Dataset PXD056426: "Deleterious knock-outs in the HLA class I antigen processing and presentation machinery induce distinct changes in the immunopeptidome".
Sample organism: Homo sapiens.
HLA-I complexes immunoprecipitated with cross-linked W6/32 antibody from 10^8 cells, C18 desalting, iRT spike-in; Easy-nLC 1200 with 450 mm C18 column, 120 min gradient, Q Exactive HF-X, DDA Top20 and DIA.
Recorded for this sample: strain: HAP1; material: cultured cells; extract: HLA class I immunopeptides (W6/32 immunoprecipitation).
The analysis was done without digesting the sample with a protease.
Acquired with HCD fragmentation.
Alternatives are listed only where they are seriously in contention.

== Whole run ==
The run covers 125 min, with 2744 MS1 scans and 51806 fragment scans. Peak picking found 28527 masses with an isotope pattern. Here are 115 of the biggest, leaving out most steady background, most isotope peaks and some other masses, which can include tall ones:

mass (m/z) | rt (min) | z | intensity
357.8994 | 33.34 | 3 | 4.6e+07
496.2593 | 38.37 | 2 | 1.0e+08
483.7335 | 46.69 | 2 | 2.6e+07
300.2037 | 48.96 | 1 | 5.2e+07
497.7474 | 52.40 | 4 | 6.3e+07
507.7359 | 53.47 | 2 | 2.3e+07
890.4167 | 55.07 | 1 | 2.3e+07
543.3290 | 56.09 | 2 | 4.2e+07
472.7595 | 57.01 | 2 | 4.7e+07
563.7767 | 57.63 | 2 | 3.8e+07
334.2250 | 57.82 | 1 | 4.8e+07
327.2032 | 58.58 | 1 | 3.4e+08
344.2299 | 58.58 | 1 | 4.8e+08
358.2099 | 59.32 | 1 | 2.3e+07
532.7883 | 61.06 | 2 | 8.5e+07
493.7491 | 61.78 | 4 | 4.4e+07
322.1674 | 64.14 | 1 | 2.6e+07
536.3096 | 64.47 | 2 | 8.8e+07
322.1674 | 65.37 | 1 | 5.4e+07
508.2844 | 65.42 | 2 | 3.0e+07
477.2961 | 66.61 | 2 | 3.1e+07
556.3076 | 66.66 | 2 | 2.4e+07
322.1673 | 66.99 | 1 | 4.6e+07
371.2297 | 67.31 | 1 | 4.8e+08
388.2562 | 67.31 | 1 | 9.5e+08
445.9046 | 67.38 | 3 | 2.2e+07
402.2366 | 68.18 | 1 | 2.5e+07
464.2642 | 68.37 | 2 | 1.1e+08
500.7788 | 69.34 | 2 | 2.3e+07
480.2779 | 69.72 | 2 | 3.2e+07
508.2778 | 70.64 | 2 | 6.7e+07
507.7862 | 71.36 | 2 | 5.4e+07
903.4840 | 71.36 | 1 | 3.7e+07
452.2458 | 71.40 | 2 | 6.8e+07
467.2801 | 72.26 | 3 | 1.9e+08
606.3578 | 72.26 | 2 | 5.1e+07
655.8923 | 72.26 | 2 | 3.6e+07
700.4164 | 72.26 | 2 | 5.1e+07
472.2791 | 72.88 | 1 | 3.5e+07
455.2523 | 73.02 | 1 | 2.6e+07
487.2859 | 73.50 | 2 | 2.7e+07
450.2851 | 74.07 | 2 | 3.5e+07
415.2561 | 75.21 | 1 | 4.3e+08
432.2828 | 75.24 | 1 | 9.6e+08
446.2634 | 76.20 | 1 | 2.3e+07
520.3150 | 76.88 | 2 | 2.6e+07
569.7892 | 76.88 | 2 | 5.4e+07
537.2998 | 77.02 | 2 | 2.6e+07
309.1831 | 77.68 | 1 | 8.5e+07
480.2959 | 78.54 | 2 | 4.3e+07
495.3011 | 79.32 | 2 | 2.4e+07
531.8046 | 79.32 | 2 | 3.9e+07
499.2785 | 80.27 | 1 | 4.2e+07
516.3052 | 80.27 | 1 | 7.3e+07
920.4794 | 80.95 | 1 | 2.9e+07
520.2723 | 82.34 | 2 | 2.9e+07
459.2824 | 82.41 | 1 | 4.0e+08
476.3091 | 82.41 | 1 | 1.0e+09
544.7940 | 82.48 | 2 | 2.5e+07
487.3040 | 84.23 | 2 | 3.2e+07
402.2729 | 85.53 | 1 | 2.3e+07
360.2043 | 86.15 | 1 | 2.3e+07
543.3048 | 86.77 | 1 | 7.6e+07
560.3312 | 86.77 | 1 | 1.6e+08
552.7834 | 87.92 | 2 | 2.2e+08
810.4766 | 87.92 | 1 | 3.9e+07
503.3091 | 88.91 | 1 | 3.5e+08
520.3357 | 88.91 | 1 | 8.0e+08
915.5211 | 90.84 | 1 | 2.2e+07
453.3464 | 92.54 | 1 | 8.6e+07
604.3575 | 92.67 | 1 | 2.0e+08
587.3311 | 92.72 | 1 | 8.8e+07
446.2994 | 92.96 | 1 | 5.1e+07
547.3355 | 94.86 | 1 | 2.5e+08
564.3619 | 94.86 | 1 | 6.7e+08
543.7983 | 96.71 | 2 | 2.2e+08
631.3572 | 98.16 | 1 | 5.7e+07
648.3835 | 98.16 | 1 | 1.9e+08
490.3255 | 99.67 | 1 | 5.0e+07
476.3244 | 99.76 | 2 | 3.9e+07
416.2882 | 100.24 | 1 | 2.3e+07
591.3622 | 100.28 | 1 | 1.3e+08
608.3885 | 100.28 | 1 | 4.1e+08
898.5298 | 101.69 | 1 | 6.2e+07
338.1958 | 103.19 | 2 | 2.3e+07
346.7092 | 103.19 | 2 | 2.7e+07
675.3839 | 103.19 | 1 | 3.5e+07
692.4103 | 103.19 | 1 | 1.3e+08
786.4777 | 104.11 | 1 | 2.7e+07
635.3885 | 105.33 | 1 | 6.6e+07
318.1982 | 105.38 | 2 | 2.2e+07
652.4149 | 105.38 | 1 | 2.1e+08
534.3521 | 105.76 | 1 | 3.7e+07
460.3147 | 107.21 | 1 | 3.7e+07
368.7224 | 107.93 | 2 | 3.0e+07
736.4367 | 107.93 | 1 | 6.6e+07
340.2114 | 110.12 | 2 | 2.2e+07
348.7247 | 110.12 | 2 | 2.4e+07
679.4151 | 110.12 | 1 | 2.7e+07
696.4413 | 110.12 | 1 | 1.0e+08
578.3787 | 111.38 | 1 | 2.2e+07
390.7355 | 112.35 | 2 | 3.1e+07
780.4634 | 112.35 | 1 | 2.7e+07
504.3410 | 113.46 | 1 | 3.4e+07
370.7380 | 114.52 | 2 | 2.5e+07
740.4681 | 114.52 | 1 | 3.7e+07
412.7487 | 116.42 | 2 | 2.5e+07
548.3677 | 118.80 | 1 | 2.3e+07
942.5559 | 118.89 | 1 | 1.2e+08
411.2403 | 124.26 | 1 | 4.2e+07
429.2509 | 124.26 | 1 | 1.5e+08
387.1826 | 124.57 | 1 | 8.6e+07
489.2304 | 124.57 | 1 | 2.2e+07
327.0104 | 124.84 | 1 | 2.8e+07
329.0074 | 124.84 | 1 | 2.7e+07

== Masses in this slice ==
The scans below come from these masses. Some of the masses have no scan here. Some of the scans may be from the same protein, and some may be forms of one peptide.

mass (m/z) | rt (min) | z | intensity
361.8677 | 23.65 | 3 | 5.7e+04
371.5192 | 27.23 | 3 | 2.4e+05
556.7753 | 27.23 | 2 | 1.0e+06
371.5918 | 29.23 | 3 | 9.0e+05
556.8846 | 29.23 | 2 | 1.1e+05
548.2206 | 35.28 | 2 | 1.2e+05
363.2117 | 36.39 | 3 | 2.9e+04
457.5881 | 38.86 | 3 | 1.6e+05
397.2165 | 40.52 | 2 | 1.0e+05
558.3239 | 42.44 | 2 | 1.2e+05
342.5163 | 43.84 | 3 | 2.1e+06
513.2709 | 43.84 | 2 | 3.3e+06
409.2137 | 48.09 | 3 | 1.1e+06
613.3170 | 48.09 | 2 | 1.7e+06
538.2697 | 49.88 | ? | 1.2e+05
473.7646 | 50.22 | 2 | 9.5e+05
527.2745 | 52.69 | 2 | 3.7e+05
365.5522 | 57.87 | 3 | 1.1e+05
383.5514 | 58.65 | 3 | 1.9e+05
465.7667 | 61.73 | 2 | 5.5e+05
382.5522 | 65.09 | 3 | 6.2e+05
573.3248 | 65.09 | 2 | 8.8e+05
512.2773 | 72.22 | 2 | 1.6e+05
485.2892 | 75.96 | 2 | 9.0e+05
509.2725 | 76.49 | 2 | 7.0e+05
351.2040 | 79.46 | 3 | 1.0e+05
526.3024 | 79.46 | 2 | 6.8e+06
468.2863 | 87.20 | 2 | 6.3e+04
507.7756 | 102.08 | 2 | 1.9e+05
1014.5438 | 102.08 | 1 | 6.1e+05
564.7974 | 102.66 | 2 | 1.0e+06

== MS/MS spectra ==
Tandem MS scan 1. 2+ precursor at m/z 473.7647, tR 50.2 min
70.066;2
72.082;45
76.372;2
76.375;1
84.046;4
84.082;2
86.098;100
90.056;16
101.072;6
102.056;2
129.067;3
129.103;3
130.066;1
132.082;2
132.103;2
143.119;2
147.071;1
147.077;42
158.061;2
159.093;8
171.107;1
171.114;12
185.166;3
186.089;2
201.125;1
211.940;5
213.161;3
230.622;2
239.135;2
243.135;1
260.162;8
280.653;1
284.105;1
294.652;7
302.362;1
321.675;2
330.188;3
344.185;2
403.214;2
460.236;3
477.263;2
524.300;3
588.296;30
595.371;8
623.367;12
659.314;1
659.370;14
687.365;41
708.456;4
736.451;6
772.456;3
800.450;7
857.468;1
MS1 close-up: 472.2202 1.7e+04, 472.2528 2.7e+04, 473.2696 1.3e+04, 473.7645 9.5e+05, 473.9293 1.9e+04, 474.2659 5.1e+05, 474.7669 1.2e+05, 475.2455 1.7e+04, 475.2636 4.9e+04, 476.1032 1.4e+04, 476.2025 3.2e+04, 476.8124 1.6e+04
Identified fragments: 90.06 is y1 +A, 147.08 is y2 +G, 260.16 is y3 +L, 403.21 is b3 +RM(ox)V, 460.24 is b4 +G, 230.62 is b4++, 588.30 is b5 +Q, 294.65 is b5++, 687.37 is b6 +V, 344.19 is b6++, 800.45 is b7 +L, 857.47 is b8 +G, 129.07 is y2-H2O, 524.30 is b5-CH4SO, 623.37 is b6-CH4SO, 736.45 is b7-CH4SO, 659.37 is a6, 772.46 is a7, 143.12 is internal LG-CO, 171.11 is internal LG, 185.17 is internal VL-CO, 186.09 is internal GQ, 213.16 is internal VL, 72.08 is imm. V, 84.05 is imm. Q-NH3, 86.10 is imm. L/I, 101.07 is imm. Q
What it could be:
1. RM(ox)VGQVLGA: 99%
From: Eukaryotic translation initiation factor 2 subunit 3 (EIF2S3, P41091)

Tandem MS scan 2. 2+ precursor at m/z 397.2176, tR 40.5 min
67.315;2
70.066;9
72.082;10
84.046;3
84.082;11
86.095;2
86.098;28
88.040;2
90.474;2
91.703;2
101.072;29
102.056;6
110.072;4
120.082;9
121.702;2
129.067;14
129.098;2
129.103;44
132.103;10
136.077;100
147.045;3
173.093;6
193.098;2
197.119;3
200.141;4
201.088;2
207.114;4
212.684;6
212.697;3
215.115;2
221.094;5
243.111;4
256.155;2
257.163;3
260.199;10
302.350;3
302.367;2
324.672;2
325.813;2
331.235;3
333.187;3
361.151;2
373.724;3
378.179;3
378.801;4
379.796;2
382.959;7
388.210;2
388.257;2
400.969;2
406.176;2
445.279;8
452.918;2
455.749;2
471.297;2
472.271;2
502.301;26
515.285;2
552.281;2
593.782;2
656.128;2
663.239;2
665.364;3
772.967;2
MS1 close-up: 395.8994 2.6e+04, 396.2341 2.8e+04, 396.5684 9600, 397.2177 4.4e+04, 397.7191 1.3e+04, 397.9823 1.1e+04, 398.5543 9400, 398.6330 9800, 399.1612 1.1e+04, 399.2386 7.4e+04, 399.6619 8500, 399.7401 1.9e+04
Identified fragments: 132.10 is y1 +L, 260.20 is y2 +K, 331.24 is y3 +A, 388.26 is y4 +G, 445.28 is y5 +G, 502.30 is y6 +G, 665.36 is y7 +Y, 333.19 is y7++, 129.07 is b2 +GA, 406.18 is b5 +YGG, 324.67 is y7-NH3++, 101.07 is a2, 378.18 is a5, 388.21 is precursor-H2O++, 193.10 is internal YG-CO, 200.14 is internal AK, 221.09 is internal YG, 243.11 is internal GGGA, 257.16 is internal GAK, 84.08 is imm. K-NH3, 86.10 is imm. L/I, 136.08 is imm. Y
What it could be:
1. GAYGGGAKL: 99%
From: Presequence protease, mitochondrial (PITRM1, Q5JRX3)

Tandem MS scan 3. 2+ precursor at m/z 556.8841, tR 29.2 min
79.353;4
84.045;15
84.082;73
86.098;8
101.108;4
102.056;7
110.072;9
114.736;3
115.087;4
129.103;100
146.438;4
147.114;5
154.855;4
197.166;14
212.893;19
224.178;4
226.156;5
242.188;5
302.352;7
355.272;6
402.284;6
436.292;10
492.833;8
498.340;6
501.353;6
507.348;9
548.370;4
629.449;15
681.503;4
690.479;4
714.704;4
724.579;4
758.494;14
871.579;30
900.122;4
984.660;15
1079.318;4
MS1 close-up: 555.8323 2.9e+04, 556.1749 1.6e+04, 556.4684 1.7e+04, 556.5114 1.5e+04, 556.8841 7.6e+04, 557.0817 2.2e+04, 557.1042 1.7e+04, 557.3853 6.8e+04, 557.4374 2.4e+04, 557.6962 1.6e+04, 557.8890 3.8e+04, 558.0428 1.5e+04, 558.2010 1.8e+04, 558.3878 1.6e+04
Identified fragments: 402.28 is y3 +RKV, 501.35 is y4 +V, 629.45 is y5 +K, 758.49 is y6 +E, 871.58 is y7 +L, 436.29 is y7++, 984.66 is y8 +L, 492.83 is y8++, 242.19 is b2 +KL, 355.27 is b3 +L, 498.34 is b8++, 224.18 is b2-H2O, 101.11 is a1, 548.37 is precursor-NH3++, 84.05 is imm. E-H2O, 84.08 is imm. K-NH3, 86.10 is imm. L/I, 102.06 is imm. E
What it could be:
1. KLLEKVRKV: 99%
From: Caveolae-associated protein 1 (CAVIN1, Q6NZI2)

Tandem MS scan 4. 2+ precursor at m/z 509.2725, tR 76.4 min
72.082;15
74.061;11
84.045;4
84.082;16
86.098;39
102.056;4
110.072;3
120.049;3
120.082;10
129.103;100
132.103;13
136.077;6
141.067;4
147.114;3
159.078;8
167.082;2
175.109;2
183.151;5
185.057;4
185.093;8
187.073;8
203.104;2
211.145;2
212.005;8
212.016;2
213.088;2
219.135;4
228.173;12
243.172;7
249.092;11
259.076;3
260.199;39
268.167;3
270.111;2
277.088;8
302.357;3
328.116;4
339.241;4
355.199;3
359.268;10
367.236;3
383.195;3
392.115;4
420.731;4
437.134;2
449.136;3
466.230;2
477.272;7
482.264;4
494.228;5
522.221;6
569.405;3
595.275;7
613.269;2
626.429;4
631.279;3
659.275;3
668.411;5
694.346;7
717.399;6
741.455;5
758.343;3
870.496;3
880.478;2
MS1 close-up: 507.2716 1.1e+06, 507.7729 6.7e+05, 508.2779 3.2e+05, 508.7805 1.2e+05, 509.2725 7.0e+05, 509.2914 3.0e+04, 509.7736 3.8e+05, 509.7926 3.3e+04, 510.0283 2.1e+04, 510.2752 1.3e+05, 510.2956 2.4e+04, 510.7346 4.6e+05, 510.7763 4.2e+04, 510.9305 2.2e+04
Identified fragments: 132.10 is y1 +L, 260.20 is y2 +K, 359.27 is y3 +V, 569.41 is y5 +PI, 626.43 is y6 +G, 741.46 is y7 +D, 870.50 is y8 +E, 277.09 is b2 +M(ox)E, 392.12 is b3 +D, 449.14 is b4 +G, 659.28 is b6 +PI, 758.34 is b7 +V, 243.17 is y2-NH3, 213.09 is b2-CH4SO, 259.08 is b2-H2O, 328.12 is b3-CH4SO, 595.28 is b6-CH4SO, 694.35 is b7-CH4SO, 120.05 is a1, 249.09 is a2, 631.28 is a6, 477.27 is precursor-CH4SO++, 268.17 is internal GPI, 270.11 is internal DGP, 367.24 is internal GPIV, 383.20 is internal DGPI, 72.08 is imm. V, 84.05 is imm. E-H2O, 84.08 is imm. K-NH3, 86.10 is imm. L/I, 102.06 is imm. E
What it could be:
1. M(ox)EDGPIVKL: 99%
From: DNA-directed RNA polymerase III subunit RPC2 (POLR3B, Q9NW08)

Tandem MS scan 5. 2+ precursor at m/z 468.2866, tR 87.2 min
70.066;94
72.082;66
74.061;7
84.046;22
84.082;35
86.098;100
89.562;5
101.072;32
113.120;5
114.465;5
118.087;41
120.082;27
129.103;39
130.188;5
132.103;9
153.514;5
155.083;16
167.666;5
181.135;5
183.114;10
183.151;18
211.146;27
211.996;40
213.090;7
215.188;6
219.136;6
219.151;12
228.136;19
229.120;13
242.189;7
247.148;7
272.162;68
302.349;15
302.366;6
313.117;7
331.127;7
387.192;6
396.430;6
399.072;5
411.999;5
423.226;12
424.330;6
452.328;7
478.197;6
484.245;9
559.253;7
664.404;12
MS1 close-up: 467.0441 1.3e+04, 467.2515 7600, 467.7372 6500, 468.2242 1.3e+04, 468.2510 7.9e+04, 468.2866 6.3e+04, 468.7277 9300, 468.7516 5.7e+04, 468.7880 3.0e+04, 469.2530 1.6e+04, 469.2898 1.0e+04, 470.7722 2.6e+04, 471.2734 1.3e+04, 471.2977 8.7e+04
Identified fragments: 118.09 is y1 +V, 272.16 is y3 +PG, 387.19 is y4 +D, 484.25 is y5 +P, 242.19 is b2 +KL, 452.33 is b4 +PI, 664.40 is b6 +PD, 424.33 is a4, 155.08 is internal PG, 183.15 is internal LP-CO, 211.15 is internal LP, 213.09 is internal PD, 423.23 is internal PIPD, 70.07 is imm. P, 72.08 is imm. V, 84.08 is imm. K-NH3, 86.10 is imm. L/I
What it could be:
1. KLPIPDPGV: 99%
From: DENN domain-containing protein 1A (DENND1A, Q8TEH3)

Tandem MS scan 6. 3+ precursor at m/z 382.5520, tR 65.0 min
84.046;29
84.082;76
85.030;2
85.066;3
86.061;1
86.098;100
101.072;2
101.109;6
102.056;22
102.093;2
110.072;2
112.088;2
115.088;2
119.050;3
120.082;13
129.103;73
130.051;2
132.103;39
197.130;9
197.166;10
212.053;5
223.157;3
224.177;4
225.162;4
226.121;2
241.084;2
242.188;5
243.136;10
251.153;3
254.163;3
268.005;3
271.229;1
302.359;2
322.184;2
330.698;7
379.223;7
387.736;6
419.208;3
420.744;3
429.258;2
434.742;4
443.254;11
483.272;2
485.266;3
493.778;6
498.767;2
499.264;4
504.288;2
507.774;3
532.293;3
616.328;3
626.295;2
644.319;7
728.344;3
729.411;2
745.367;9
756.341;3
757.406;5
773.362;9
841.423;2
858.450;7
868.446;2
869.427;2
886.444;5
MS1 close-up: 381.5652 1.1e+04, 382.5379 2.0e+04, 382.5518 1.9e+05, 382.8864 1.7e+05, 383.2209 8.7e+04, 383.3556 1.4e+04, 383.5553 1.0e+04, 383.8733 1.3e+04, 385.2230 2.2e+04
Identified fragments: 132.10 is y1 +L, 242.19 is b2 +KL, 504.29 is b4 +FD, 330.70 is b5++ +R, 379.22 is b6++ +P, 443.25 is b7++ +Q, 507.77 is b8++ +E, 243.14 is y2-H2O, 886.44 is y7-H2O, 224.18 is b2-H2O, 225.16 is b2-NH3, 322.18 is b5-NH3++, 434.74 is b7-NH3++, 498.77 is b8-H2O++, 499.26 is b8-NH3++, 101.11 is a1, 419.21 is internal FDR, 532.29 is internal LFDR, 84.05 is imm. E-H2O, 84.08 is imm. K-NH3, 86.10 is imm. L/I, 101.07 is imm. Q, 102.06 is imm. E, 112.09 is imm. R-NH3, 120.08 is imm. F
What it could be:
1. KLFDRPQEL: 99%
From: DENN domain-containing protein 4C (DENND4C, Q5VZ89)

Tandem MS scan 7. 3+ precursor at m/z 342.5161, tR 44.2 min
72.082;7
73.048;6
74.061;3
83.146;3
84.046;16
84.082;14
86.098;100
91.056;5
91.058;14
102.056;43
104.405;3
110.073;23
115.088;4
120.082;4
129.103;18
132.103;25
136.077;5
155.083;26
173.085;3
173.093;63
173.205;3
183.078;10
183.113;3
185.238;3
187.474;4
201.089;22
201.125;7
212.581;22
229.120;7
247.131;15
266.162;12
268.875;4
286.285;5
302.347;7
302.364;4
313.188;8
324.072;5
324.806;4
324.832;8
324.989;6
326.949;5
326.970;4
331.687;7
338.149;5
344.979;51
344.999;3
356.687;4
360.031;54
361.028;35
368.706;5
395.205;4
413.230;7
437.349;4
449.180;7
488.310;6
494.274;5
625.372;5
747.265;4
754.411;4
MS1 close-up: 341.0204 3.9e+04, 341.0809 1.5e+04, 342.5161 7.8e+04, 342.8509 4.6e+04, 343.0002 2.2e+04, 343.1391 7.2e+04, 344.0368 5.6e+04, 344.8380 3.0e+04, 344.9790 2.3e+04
Identified fragments: 132.10 is y1 +L, 247.13 is y2 +D, 488.31 is y4 +KI, 625.37 is y5 +H, 313.19 is y5++, 754.41 is y6 +E, 413.23 is y7++ +A, 201.09 is b2 +AE, 229.12 is y2-H2O, 368.71 is y6-H2O++, 183.08 is b2-H2O, 173.09 is a2, 338.15 is internal AEH, 395.21 is internal EHK, 494.27 is internal HKID, 84.05 is imm. E-H2O, 84.08 is imm. K-NH3, 86.10 is imm. L/I, 102.06 is imm. E, 110.07 is imm. H
What it could be:
1. AEAEHKIDL: 99%
From: Catechol O-methyltransferase domain-containing protein 1 (COMTD1, Q86VU5)

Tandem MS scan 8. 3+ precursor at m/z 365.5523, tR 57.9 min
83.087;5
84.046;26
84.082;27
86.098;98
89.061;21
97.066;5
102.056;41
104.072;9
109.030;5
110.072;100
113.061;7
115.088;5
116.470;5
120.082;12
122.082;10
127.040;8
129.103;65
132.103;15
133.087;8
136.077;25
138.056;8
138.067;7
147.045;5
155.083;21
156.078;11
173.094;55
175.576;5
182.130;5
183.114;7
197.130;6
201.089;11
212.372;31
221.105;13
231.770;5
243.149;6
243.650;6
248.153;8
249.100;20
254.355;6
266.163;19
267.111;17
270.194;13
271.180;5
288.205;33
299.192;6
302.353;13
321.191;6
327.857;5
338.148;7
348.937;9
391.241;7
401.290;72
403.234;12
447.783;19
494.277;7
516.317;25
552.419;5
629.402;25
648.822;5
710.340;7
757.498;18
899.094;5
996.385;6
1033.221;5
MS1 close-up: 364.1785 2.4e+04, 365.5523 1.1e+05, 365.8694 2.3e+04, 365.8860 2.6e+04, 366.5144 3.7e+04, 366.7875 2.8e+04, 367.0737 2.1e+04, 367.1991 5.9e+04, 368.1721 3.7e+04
Identified fragments: 132.10 is y1 +L, 288.21 is y2 +R, 401.29 is y3 +L, 516.32 is y4 +D, 629.40 is y5 +I, 757.50 is y6 +K, 447.78 is y7++ +H, 201.09 is b2 +AE, 338.15 is b3 +H, 270.19 is y2-H2O, 271.18 is y2-NH3, 173.09 is a2, 249.10 is internal EH-H2O, 266.16 is internal HK, 267.11 is internal EH, 494.28 is internal HKID, 84.05 is imm. E-H2O, 84.08 is imm. K-NH3, 86.10 is imm. L/I, 102.06 is imm. E, 110.07 is imm. H
What it could be:
1. AEHKIDLRL: 99%
From: Catechol O-methyltransferase domain-containing protein 1 (COMTD1, Q86VU5)

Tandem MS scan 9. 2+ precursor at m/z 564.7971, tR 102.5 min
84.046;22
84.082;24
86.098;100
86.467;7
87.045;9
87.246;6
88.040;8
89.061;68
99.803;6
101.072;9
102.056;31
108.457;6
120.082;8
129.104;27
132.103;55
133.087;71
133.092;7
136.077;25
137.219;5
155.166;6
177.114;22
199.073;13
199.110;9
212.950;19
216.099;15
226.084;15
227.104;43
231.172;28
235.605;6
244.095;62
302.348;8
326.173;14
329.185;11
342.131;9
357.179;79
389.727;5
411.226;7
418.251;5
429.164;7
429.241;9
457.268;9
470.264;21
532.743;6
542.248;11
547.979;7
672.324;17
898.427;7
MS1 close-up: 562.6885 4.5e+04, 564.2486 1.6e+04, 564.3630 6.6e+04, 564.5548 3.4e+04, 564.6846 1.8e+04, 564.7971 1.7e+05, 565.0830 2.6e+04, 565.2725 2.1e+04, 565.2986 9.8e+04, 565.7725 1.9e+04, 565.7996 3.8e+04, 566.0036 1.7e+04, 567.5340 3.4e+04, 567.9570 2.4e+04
Identified fragments: 132.10 is y1 +L, 231.17 is y2 +V, 457.27 is y4 +PE, 244.10 is b2 +NE, 357.18 is b3 +I, 470.26 is b4 +L, 672.32 is b6 +SD, 898.43 is b8 +PE, 226.08 is b2-H2O, 216.10 is a2, 329.19 is a3, 199.11 is internal PE-CO, 227.10 is internal PE, 326.17 is internal PEV, 342.13 is internal DPE, 429.16 is internal SDPE, 429.24 is internal ILSD, 84.05 is imm. E-H2O, 86.10 is imm. L/I, 88.04 is imm. D, 102.06 is imm. E
What it could be:
1. NEILSDPEVL: 99%
From: Hsc70-interacting protein (ST13, P50502)

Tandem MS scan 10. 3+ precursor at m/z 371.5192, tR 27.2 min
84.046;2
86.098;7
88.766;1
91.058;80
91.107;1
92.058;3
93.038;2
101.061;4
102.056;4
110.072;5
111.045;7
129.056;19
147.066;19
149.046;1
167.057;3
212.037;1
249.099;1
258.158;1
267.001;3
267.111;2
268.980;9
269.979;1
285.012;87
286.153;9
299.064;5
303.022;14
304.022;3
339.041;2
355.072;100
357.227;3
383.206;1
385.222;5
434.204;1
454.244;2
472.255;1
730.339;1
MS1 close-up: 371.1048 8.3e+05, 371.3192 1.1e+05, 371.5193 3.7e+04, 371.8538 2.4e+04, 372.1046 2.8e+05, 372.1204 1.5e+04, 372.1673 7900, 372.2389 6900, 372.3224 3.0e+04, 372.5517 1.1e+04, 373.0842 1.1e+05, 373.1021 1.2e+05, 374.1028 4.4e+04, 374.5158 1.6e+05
Identified fragments: 383.21 is y3 +HNL, 286.15 is b2 +RE, 385.22 is b3 +V, 472.26 is b4 +S, 730.34 is b6 +EE, 434.20 is b7++ +H, 454.24 is b4-H2O, 258.16 is a2, 357.23 is a3, 84.05 is imm. E-H2O, 86.10 is imm. L/I, 102.06 is imm. E, 110.07 is imm. H
What it could be:
1. REVSEEHNL: 90%
From: DNA polymerase delta subunit 2 (POLD2, P49005)

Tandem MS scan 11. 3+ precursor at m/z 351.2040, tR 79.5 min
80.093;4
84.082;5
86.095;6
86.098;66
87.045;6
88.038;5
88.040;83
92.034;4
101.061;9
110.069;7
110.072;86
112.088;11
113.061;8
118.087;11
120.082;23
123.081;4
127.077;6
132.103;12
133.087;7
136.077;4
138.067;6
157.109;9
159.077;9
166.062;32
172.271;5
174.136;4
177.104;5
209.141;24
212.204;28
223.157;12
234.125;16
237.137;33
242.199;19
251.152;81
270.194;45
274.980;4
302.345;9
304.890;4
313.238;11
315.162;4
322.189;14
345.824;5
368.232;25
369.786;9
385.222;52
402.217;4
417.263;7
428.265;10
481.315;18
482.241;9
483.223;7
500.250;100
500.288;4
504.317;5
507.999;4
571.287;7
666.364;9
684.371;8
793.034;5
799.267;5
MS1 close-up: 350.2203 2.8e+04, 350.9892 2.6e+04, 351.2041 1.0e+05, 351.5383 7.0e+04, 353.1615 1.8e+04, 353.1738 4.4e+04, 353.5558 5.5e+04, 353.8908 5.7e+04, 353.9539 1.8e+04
Identified fragments: 132.10 is y1 +L, 368.23 is y3 +HV, 481.32 is y4 +I, 270.19 is b2 +RL, 385.22 is b3 +D, 500.25 is b4 +D, 571.29 is b5 +A, 684.37 is b6 +I, 482.24 is b4-H2O, 483.22 is b4-NH3, 666.36 is b6-H2O, 402.22 is b7-H2O++, 242.20 is a2, 209.14 is internal HV-CO, 223.16 is internal IH-CO, 237.14 is internal HV, 251.15 is internal IH, 322.19 is internal AIH, 86.10 is imm. L/I, 88.04 is imm. D, 110.07 is imm. H, 112.09 is imm. R-NH3
What it could be:
1. RLDDAIHVL: 99%
From: Transcription factor 12 (TCF12, Q99081) (or a close relative)

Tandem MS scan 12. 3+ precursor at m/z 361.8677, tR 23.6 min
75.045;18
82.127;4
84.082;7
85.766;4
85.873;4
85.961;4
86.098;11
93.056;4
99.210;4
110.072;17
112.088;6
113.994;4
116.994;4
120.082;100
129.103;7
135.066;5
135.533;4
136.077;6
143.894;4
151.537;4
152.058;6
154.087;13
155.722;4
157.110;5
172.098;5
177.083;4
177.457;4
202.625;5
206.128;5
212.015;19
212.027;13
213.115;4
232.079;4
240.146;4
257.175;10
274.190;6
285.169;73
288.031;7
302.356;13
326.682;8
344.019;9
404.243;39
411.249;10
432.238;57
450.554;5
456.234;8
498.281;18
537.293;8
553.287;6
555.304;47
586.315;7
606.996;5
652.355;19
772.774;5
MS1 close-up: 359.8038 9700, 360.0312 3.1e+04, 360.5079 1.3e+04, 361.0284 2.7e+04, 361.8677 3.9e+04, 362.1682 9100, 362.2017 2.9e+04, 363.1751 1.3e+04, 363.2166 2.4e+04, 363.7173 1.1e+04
Identified fragments: 274.19 is y2 +RV, 411.25 is y3 +H, 206.13 is y3++, 498.28 is y4 +S, 555.30 is y5 +G, 652.36 is y6 +P, 326.68 is y6++, 285.17 is b2 +RQ, 432.24 is b3 +F, 586.32 is b5 +PG, 537.29 is y5-H2O, 257.18 is a2, 404.24 is a3, 110.07 is imm. H, 112.09 is imm. R-NH3, 120.08 is imm. F
What it could be:
1. RQFPGSHRV: 99%
From: ER membrane protein complex subunit 2 (EMC2, Q15006)

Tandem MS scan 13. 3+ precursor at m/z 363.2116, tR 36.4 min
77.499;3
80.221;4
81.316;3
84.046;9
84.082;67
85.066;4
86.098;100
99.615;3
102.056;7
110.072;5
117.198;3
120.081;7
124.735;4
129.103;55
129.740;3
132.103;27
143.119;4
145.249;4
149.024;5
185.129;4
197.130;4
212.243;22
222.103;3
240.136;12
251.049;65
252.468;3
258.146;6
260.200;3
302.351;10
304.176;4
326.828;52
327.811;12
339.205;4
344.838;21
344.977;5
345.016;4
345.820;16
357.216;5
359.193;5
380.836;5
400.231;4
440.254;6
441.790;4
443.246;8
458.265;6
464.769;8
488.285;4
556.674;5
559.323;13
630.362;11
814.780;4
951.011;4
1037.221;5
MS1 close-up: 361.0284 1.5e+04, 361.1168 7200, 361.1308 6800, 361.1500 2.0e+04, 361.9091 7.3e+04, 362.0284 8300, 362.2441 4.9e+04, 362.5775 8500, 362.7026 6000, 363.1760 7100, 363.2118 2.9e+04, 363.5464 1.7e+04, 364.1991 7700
Identified fragments: 132.10 is y1 +L, 488.29 is y4 +REA, 559.32 is y5 +A, 630.36 is y6 +A, 258.15 is b2 +KE, 357.22 is b3 +V, 458.27 is b4 +T, 443.25 is b8++, 185.13 is y2-H2O, 240.14 is b2-H2O, 339.21 is b3-H2O, 440.25 is b4-H2O, 400.23 is internal TAAR, 84.05 is imm. E-H2O, 84.08 is imm. K-NH3, 86.10 is imm. L/I, 102.06 is imm. E
What it could be:
1. KEVTAAREAL: 99%
From: Pre-mRNA-processing factor 19 (PRPF19, Q9UMS4)

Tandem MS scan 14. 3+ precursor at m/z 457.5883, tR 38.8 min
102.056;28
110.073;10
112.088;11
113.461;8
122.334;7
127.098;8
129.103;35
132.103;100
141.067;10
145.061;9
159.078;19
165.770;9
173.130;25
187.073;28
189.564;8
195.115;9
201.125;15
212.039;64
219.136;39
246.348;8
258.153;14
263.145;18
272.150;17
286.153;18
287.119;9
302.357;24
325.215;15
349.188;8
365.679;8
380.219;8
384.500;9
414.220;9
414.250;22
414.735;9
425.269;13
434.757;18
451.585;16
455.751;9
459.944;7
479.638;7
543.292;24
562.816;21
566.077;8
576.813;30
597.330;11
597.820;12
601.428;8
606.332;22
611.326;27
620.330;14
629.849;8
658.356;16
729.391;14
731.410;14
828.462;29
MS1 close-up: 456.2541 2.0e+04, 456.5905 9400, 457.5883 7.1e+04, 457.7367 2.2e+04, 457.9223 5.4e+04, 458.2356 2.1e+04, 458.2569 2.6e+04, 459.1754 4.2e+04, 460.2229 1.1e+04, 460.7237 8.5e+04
Identified fragments: 132.10 is y1 +L, 219.14 is y2 +S, 731.41 is y6, 828.46 is y7 +P, 414.74 is y7++, 286.15 is b2 +RE, 414.25 is b3 +K, 543.29 is b4 +E, 272.15 is b4++, 455.75 is b7++ +PNR, 576.81 is b9++ +LE, 620.33 is b10++ +S, 201.13 is y2-H2O, 263.15 is b4-H2O++, 611.33 is b10-H2O++, 451.59 is precursor-H2O+++, 102.06 is imm. E, 112.09 is imm. R-NH3
What it could be:
1. REKEPNRLESL: 99%
From: Kinetochore protein NDC80 homolog (NDC80, O14777)

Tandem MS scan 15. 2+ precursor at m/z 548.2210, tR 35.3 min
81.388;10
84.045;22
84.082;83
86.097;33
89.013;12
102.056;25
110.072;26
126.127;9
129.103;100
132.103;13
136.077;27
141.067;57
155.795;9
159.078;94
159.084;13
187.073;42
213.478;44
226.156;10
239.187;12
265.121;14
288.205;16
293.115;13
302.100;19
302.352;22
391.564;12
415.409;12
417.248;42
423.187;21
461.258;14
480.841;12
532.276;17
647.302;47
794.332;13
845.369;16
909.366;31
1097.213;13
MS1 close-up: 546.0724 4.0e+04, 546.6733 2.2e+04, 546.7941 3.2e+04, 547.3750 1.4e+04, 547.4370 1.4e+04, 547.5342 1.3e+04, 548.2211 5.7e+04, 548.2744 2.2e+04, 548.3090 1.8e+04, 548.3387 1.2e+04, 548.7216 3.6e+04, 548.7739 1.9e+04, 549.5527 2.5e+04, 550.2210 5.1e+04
Identified fragments: 132.10 is y1 +L, 288.21 is y2 +R, 417.25 is y3 +E, 532.28 is y4 +D, 647.30 is y5 +D, 794.33 is y6 +M(ox), 909.37 is y7 +D, 187.07 is b2 +GE, 302.10 is b3 +D, 845.37 is y7-CH4SO, 159.08 is a2, 84.05 is imm. E-H2O, 86.10 is imm. L/I, 102.06 is imm. E
What it could be:
1. GEDM(ox)DDERL: 99%
From: Polyadenylate-binding protein 1 (PABPC1, P11940) (or a close relative)

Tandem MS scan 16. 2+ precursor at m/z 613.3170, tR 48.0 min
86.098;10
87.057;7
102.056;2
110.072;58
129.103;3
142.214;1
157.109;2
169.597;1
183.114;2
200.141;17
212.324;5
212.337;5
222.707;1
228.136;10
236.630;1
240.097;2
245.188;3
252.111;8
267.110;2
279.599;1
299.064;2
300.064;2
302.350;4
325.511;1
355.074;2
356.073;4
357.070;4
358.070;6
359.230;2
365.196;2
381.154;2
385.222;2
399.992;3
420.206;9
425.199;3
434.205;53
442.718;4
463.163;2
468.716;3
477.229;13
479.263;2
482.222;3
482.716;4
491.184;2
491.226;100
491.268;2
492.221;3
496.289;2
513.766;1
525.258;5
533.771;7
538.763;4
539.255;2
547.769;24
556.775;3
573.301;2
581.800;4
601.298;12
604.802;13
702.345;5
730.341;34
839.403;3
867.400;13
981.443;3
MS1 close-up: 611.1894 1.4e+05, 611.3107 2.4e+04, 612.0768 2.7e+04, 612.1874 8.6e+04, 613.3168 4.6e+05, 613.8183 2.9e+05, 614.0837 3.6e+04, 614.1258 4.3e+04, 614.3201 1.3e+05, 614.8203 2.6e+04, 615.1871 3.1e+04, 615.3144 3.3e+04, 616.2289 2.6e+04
Against scan 10, the neutral mass is about 113.08 Da heavier. Shared peaks include scan 10's b3, b6 and b7++. Moved by the same mass: that scan's y3 to 496.29 (y4 here).
Identified fragments: 245.19 is y2 +LL, 359.23 is y3 +N, 496.29 is y4 +H, 385.22 is b3 +REV, 601.30 is b5 +SE, 730.34 is b6 +E, 867.40 is b7 +H, 434.21 is b7++, 981.44 is b8 +N, 491.23 is b8++, 547.77 is b9++ +L, 479.26 is y4-NH3, 425.20 is b7-H2O++, 482.22 is b8-H2O++, 482.72 is b8-NH3++, 538.76 is b9-H2O++, 539.26 is b9-NH3++, 573.30 is a5, 702.35 is a6, 839.40 is a7, 604.80 is precursor-NH3++, 200.14 is internal NL-CO, 228.14 is internal NL, 252.11 is internal HN, 267.11 is internal EH, 365.20 is internal HNL, 381.15 is internal EHN, 86.10 is imm. L/I, 87.06 is imm. N, 102.06 is imm. E, 110.07 is imm. H
What it could be:
1. REVSEEHNLL: 99%
From: DNA polymerase delta subunit 2 (POLD2, P49005)

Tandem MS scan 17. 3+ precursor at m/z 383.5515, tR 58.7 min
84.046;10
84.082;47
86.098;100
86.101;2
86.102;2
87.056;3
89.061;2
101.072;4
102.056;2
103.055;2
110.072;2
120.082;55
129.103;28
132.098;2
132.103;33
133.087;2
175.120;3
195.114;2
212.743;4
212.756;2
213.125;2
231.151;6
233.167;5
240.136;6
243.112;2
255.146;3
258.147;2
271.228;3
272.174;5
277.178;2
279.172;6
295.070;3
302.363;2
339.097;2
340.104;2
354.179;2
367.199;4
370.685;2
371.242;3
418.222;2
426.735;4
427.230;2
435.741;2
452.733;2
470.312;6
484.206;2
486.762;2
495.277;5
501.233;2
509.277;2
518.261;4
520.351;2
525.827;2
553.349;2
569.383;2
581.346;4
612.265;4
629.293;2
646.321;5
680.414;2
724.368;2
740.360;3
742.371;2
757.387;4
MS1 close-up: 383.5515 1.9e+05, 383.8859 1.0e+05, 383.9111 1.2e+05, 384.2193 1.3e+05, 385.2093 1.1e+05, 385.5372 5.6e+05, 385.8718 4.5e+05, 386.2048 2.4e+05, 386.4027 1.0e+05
Identified fragments: 132.10 is y1 +L, 279.17 is y2 +F, 520.35 is y4 +KI, 258.15 is b2 +KE, 501.23 is b4 +EN, 629.29 is b5 +Q, 757.39 is b6 +K, 435.74 is b7++ +I, 509.28 is b8++ +F, 240.14 is b2-H2O, 484.21 is b4-NH3, 612.27 is b5-NH3, 740.36 is b6-NH3, 370.69 is b6-NH3++, 426.74 is b7-H2O++, 427.23 is b7-NH3++, 243.11 is internal NQ, 84.05 is imm. E-H2O, 84.08 is imm. K-NH3, 86.10 is imm. L/I, 87.06 is imm. N, 101.07 is imm. Q, 102.06 is imm. E, 120.08 is imm. F
What it could be:
1. KEENQKIFL: 99%
From: Tubby-related protein 3 (TULP3, O75386)

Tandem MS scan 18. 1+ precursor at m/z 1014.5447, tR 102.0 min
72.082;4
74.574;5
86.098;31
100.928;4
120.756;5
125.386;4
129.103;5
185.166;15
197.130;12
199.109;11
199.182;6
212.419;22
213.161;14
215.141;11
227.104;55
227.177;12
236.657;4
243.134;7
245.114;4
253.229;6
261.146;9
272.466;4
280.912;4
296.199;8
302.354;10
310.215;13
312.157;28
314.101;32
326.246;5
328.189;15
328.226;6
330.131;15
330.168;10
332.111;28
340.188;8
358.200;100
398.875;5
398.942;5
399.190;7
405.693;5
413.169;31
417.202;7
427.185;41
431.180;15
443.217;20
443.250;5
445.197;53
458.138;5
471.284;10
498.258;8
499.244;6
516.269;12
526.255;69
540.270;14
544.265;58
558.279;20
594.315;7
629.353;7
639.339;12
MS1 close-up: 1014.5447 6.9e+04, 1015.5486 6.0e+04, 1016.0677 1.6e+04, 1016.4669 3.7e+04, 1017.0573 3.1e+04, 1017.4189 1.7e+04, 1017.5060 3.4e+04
Identified fragments: 261.15 is y2 +EI, 358.20 is y3 +P, 471.28 is y4 +I, 213.16 is b2 +IV, 328.19 is b3 +D, 443.22 is b4 +D, 544.27 is b5 +T, 243.13 is y2-H2O, 340.19 is y3-H2O, 526.26 is b5-H2O, 639.34 is b6-H2O, 185.17 is a2, 516.27 is a5, 312.16 is internal DTI-H2O, 314.10 is internal DDT-H2O, 330.13 is internal VDD, 330.17 is internal DTI, 332.11 is internal DDT, 431.18 is internal VDDT, 445.20 is internal DDTI, 72.08 is imm. V, 86.10 is imm. L/I
What it could be:
1. IVDDTIPEI: 99%
From: Adhesion G-protein coupled receptor V1 (ADGRV1, Q8WXG9)

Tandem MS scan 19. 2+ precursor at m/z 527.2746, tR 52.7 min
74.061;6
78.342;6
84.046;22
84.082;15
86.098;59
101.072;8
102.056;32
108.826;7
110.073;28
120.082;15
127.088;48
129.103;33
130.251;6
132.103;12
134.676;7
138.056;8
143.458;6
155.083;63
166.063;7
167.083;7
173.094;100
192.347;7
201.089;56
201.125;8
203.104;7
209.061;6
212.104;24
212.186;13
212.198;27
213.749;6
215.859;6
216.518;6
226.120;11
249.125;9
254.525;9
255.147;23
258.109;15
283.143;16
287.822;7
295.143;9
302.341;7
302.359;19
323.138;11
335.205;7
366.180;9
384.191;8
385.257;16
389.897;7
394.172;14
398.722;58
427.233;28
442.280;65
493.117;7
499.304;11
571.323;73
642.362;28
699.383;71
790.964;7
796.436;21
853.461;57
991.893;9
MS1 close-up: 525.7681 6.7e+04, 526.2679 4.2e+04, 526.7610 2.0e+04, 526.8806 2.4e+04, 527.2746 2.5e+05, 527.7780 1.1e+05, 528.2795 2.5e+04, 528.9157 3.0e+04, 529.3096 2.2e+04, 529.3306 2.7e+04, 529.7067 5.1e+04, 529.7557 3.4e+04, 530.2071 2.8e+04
Identified fragments: 132.10 is y1 +L, 385.26 is y3 +PR, 442.28 is y4 +G, 571.32 is y5 +E, 642.36 is y6 +A, 699.38 is y7 +G, 796.44 is y8 +P, 398.72 is y8++, 853.46 is y9 +G, 427.23 is y9++, 201.09 is b2 +AE, 258.11 is b3 +G, 394.17 is b5-H2O, 173.09 is a2, 127.09 is internal GP-CO, 155.08 is internal GP, 212.10 is internal GPG, 226.12 is internal PGA, 283.14 is internal GPGA, 84.05 is imm. E-H2O, 86.10 is imm. L/I, 102.06 is imm. E
What it could be:
1. AEGPGAEGPRL: 99%
From: Transcription intermediary factor 1-beta (TRIM28, Q13263)

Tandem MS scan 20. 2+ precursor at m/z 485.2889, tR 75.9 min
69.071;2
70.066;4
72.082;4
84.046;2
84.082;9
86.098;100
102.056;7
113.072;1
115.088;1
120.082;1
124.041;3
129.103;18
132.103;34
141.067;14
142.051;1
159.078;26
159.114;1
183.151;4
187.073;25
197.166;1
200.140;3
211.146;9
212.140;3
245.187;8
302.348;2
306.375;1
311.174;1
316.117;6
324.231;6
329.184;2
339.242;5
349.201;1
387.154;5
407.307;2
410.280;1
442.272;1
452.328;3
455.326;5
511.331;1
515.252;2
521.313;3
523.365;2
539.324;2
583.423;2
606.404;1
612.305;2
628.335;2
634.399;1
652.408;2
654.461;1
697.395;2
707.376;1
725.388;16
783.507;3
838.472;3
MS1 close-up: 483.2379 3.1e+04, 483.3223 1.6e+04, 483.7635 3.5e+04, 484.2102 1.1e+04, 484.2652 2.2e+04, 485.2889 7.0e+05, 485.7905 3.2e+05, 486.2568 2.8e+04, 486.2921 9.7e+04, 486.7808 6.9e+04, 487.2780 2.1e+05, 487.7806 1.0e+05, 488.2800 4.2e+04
Identified fragments: 132.10 is y1 +L, 245.19 is y2 +I, 455.33 is y4 +PI, 583.42 is y5 +K, 654.46 is y6 +A, 783.51 is y7 +E, 187.07 is b2 +GE, 316.12 is b3 +E, 387.15 is b4 +A, 515.25 is b5 +K, 612.31 is b6 +P, 725.39 is b7 +I, 838.47 is b8 +I, 707.38 is b7-H2O, 159.08 is a2, 697.40 is a7, 183.15 is internal PI-CO, 200.14 is internal AK, 211.15 is internal PI, 311.17 is internal EAK-H2O, 324.23 is internal PII, 329.18 is internal EAK, 339.24 is internal KPI, 410.28 is internal AKPI, 452.33 is internal KPII, 70.07 is imm. P, 84.05 is imm. E-H2O, 84.08 is imm. K-NH3, 86.10 is imm. L/I, 102.06 is imm. E
What it could be:
1. GEEAKPIIL: 99%
From: Adhesion G-protein coupled receptor V1 (ADGRV1, Q8WXG9)

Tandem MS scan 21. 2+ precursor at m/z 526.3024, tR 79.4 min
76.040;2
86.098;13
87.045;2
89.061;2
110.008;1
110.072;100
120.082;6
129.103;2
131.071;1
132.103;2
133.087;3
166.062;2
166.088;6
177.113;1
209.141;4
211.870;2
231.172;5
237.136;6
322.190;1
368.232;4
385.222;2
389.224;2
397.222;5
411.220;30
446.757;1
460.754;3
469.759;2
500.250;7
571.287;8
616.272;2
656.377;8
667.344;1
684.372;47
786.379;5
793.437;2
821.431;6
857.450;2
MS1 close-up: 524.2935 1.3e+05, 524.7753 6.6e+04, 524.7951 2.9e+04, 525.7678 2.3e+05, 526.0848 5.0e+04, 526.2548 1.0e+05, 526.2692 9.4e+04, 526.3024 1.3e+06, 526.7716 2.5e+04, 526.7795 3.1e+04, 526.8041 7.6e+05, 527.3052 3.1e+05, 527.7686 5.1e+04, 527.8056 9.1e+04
The same neutral mass as scan 11, in a different charge state and at about the same time. Recurring here: that scan's b3, b4, b5, b6, y1 and y3.
Identified fragments: 132.10 is y1 +L, 231.17 is y2 +V, 368.23 is y3 +H, 385.22 is b3 +RLD, 500.25 is b4 +D, 571.29 is b5 +A, 684.37 is b6 +I, 821.43 is b7 +H, 411.22 is b7++, 460.75 is b8++ +V, 667.34 is b6-NH3, 656.38 is a6, 793.44 is a7, 209.14 is internal HV-CO, 237.14 is internal HV, 322.19 is internal AIH, 86.10 is imm. L/I, 110.07 is imm. H
What it could be:
1. RLDDAIHVL: 99%
From: Transcription factor 12 (TCF12, Q99081) (or a close relative)

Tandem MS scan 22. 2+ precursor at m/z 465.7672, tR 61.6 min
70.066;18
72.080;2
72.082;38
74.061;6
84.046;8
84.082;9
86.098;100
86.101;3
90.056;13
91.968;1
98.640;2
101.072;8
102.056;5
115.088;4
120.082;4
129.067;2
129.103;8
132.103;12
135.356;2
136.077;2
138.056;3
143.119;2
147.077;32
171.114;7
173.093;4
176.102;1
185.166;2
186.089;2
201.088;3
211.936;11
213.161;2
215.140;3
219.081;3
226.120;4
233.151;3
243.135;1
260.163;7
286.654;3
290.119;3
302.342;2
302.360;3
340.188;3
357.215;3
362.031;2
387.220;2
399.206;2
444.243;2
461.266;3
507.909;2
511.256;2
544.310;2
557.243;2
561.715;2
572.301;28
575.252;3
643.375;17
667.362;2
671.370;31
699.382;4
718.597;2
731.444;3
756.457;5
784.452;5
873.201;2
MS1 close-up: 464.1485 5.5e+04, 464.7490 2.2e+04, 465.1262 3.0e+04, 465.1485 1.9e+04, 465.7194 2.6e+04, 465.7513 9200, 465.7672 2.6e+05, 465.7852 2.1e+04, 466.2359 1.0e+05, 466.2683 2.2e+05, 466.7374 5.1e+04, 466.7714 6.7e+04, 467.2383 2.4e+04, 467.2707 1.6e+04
Against scan 1, this peptide measures about 16.00 Da lighter. Recurring here: scan 1's y1, y2 and y3. Shifted by that mass, divided by the ion's charge: scan 1's b3 to 387.22, b4 to 444.24, b5 to 572.30, b5++ to 286.65, b6 to 671.37.
Identified fragments: 90.06 is y1 +A, 147.08 is y2 +G, 260.16 is y3 +L, 544.31 is y6 +GQV, 643.38 is y7 +V, 387.22 is b3 +RMV, 444.24 is b4 +G, 572.30 is b5 +Q, 286.65 is b5++, 671.37 is b6 +V, 784.45 is b7 +L, 129.07 is y2-H2O, 756.46 is a7, 143.12 is internal LG-CO, 171.11 is internal LG, 185.17 is internal VL-CO, 186.09 is internal GQ, 213.16 is internal VL, 72.08 is imm. V, 84.05 is imm. Q-NH3, 86.10 is imm. L/I, 101.07 is imm. Q
What it could be:
1. RMVGQVLGA: 99%
From: Eukaryotic translation initiation factor 2 subunit 3 (EIF2S3, P41091)

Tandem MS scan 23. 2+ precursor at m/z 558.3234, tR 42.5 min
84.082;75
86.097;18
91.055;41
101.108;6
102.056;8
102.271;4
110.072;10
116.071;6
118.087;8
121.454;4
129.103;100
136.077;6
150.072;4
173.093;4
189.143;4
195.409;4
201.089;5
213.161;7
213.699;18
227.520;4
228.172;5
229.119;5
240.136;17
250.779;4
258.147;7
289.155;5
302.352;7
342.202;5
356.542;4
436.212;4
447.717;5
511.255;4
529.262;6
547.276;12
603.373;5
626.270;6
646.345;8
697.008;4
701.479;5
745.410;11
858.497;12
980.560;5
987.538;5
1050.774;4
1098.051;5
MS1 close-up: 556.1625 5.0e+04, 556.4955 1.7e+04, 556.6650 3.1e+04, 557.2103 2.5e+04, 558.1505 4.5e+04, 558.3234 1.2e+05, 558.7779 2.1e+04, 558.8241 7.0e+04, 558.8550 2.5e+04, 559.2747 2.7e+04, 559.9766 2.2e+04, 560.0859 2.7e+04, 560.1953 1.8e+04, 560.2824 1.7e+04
Identified fragments: 118.09 is y1 +V, 547.28 is y5, 646.35 is y6 +V, 745.41 is y7 +V, 858.50 is y8 +I, 987.54 is y9 +E, 258.15 is b2 +KE, 229.12 is y2-H2O, 529.26 is y5-H2O, 240.14 is b2-H2O, 101.11 is a1, 342.20 is internal EIV, 84.08 is imm. K-NH3, 86.10 is imm. L/I, 102.06 is imm. E
What it could be:
1. KEIVVKGDEV: 99%
From: Parafibromin (CDC73, Q6P1J9)

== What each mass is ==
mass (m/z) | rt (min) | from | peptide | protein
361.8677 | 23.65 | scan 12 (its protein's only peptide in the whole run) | RQFPGSHRV | EMC2 (rests on one peptide)
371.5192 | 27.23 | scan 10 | REVSEEHNL | POLD2
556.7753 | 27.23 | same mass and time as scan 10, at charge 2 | REVSEEHNL | POLD2
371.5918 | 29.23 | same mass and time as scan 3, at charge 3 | KLLEKVRKV | CAVIN1
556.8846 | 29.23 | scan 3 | KLLEKVRKV | CAVIN1
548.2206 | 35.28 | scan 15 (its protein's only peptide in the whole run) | GEDM(ox)DDERL | PABPC1 (or a close relative) (rests on one peptide)
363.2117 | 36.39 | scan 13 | KEVTAAREAL | PRPF19
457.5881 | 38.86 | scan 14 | REKEPNRLESL | NDC80
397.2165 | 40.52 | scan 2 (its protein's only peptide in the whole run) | GAYGGGAKL | PITRM1 (rests on one peptide)
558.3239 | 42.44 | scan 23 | KEIVVKGDEV | CDC73
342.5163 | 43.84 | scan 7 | AEAEHKIDL | COMTD1
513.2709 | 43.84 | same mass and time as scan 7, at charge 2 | AEAEHKIDL | COMTD1
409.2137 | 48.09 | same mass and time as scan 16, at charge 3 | REVSEEHNLL | POLD2
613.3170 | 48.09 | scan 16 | REVSEEHNLL | POLD2
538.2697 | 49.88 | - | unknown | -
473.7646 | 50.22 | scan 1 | RM(ox)VGQVLGA | EIF2S3
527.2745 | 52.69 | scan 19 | AEGPGAEGPRL | TRIM28
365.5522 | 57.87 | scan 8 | AEHKIDLRL | COMTD1
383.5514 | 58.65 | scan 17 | KEENQKIFL | TULP3
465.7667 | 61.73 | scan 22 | RMVGQVLGA | EIF2S3
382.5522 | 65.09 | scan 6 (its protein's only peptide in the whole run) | KLFDRPQEL | DENND4C (rests on one peptide)
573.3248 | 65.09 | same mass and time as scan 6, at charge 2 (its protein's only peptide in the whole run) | KLFDRPQEL | DENND4C (rests on one peptide)
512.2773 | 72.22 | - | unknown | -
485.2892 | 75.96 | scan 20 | GEEAKPIIL | ADGRV1
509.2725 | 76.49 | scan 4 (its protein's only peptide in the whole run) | M(ox)EDGPIVKL | POLR3B (rests on one peptide)
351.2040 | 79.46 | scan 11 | RLDDAIHVL | TCF12 (or a close relative)
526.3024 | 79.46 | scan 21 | RLDDAIHVL | TCF12 (or a close relative)
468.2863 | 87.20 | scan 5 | KLPIPDPGV | DENND1A
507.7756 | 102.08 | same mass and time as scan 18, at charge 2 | IVDDTIPEI | ADGRV1
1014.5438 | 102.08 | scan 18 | IVDDTIPEI | ADGRV1
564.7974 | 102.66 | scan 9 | NEILSDPEVL | ST13

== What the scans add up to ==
- Scans 7 and 8: 2 peptides of Catechol O-methyltransferase domain-containing protein 1 (COMTD1, Q86VU5). These scans cover residues 150-160 of its 262 residues.
- Scans 10 and 16: 2 peptides of DNA polymerase delta subunit 2 (POLD2, P49005). These scans cover residues 109-118 of its 469 residues.
- Scans 18 and 20: 2 peptides of Adhesion G-protein coupled receptor V1 (ADGRV1, Q8WXG9). These scans cover residues 346-354 and 1181-1189 of its 6306 residues.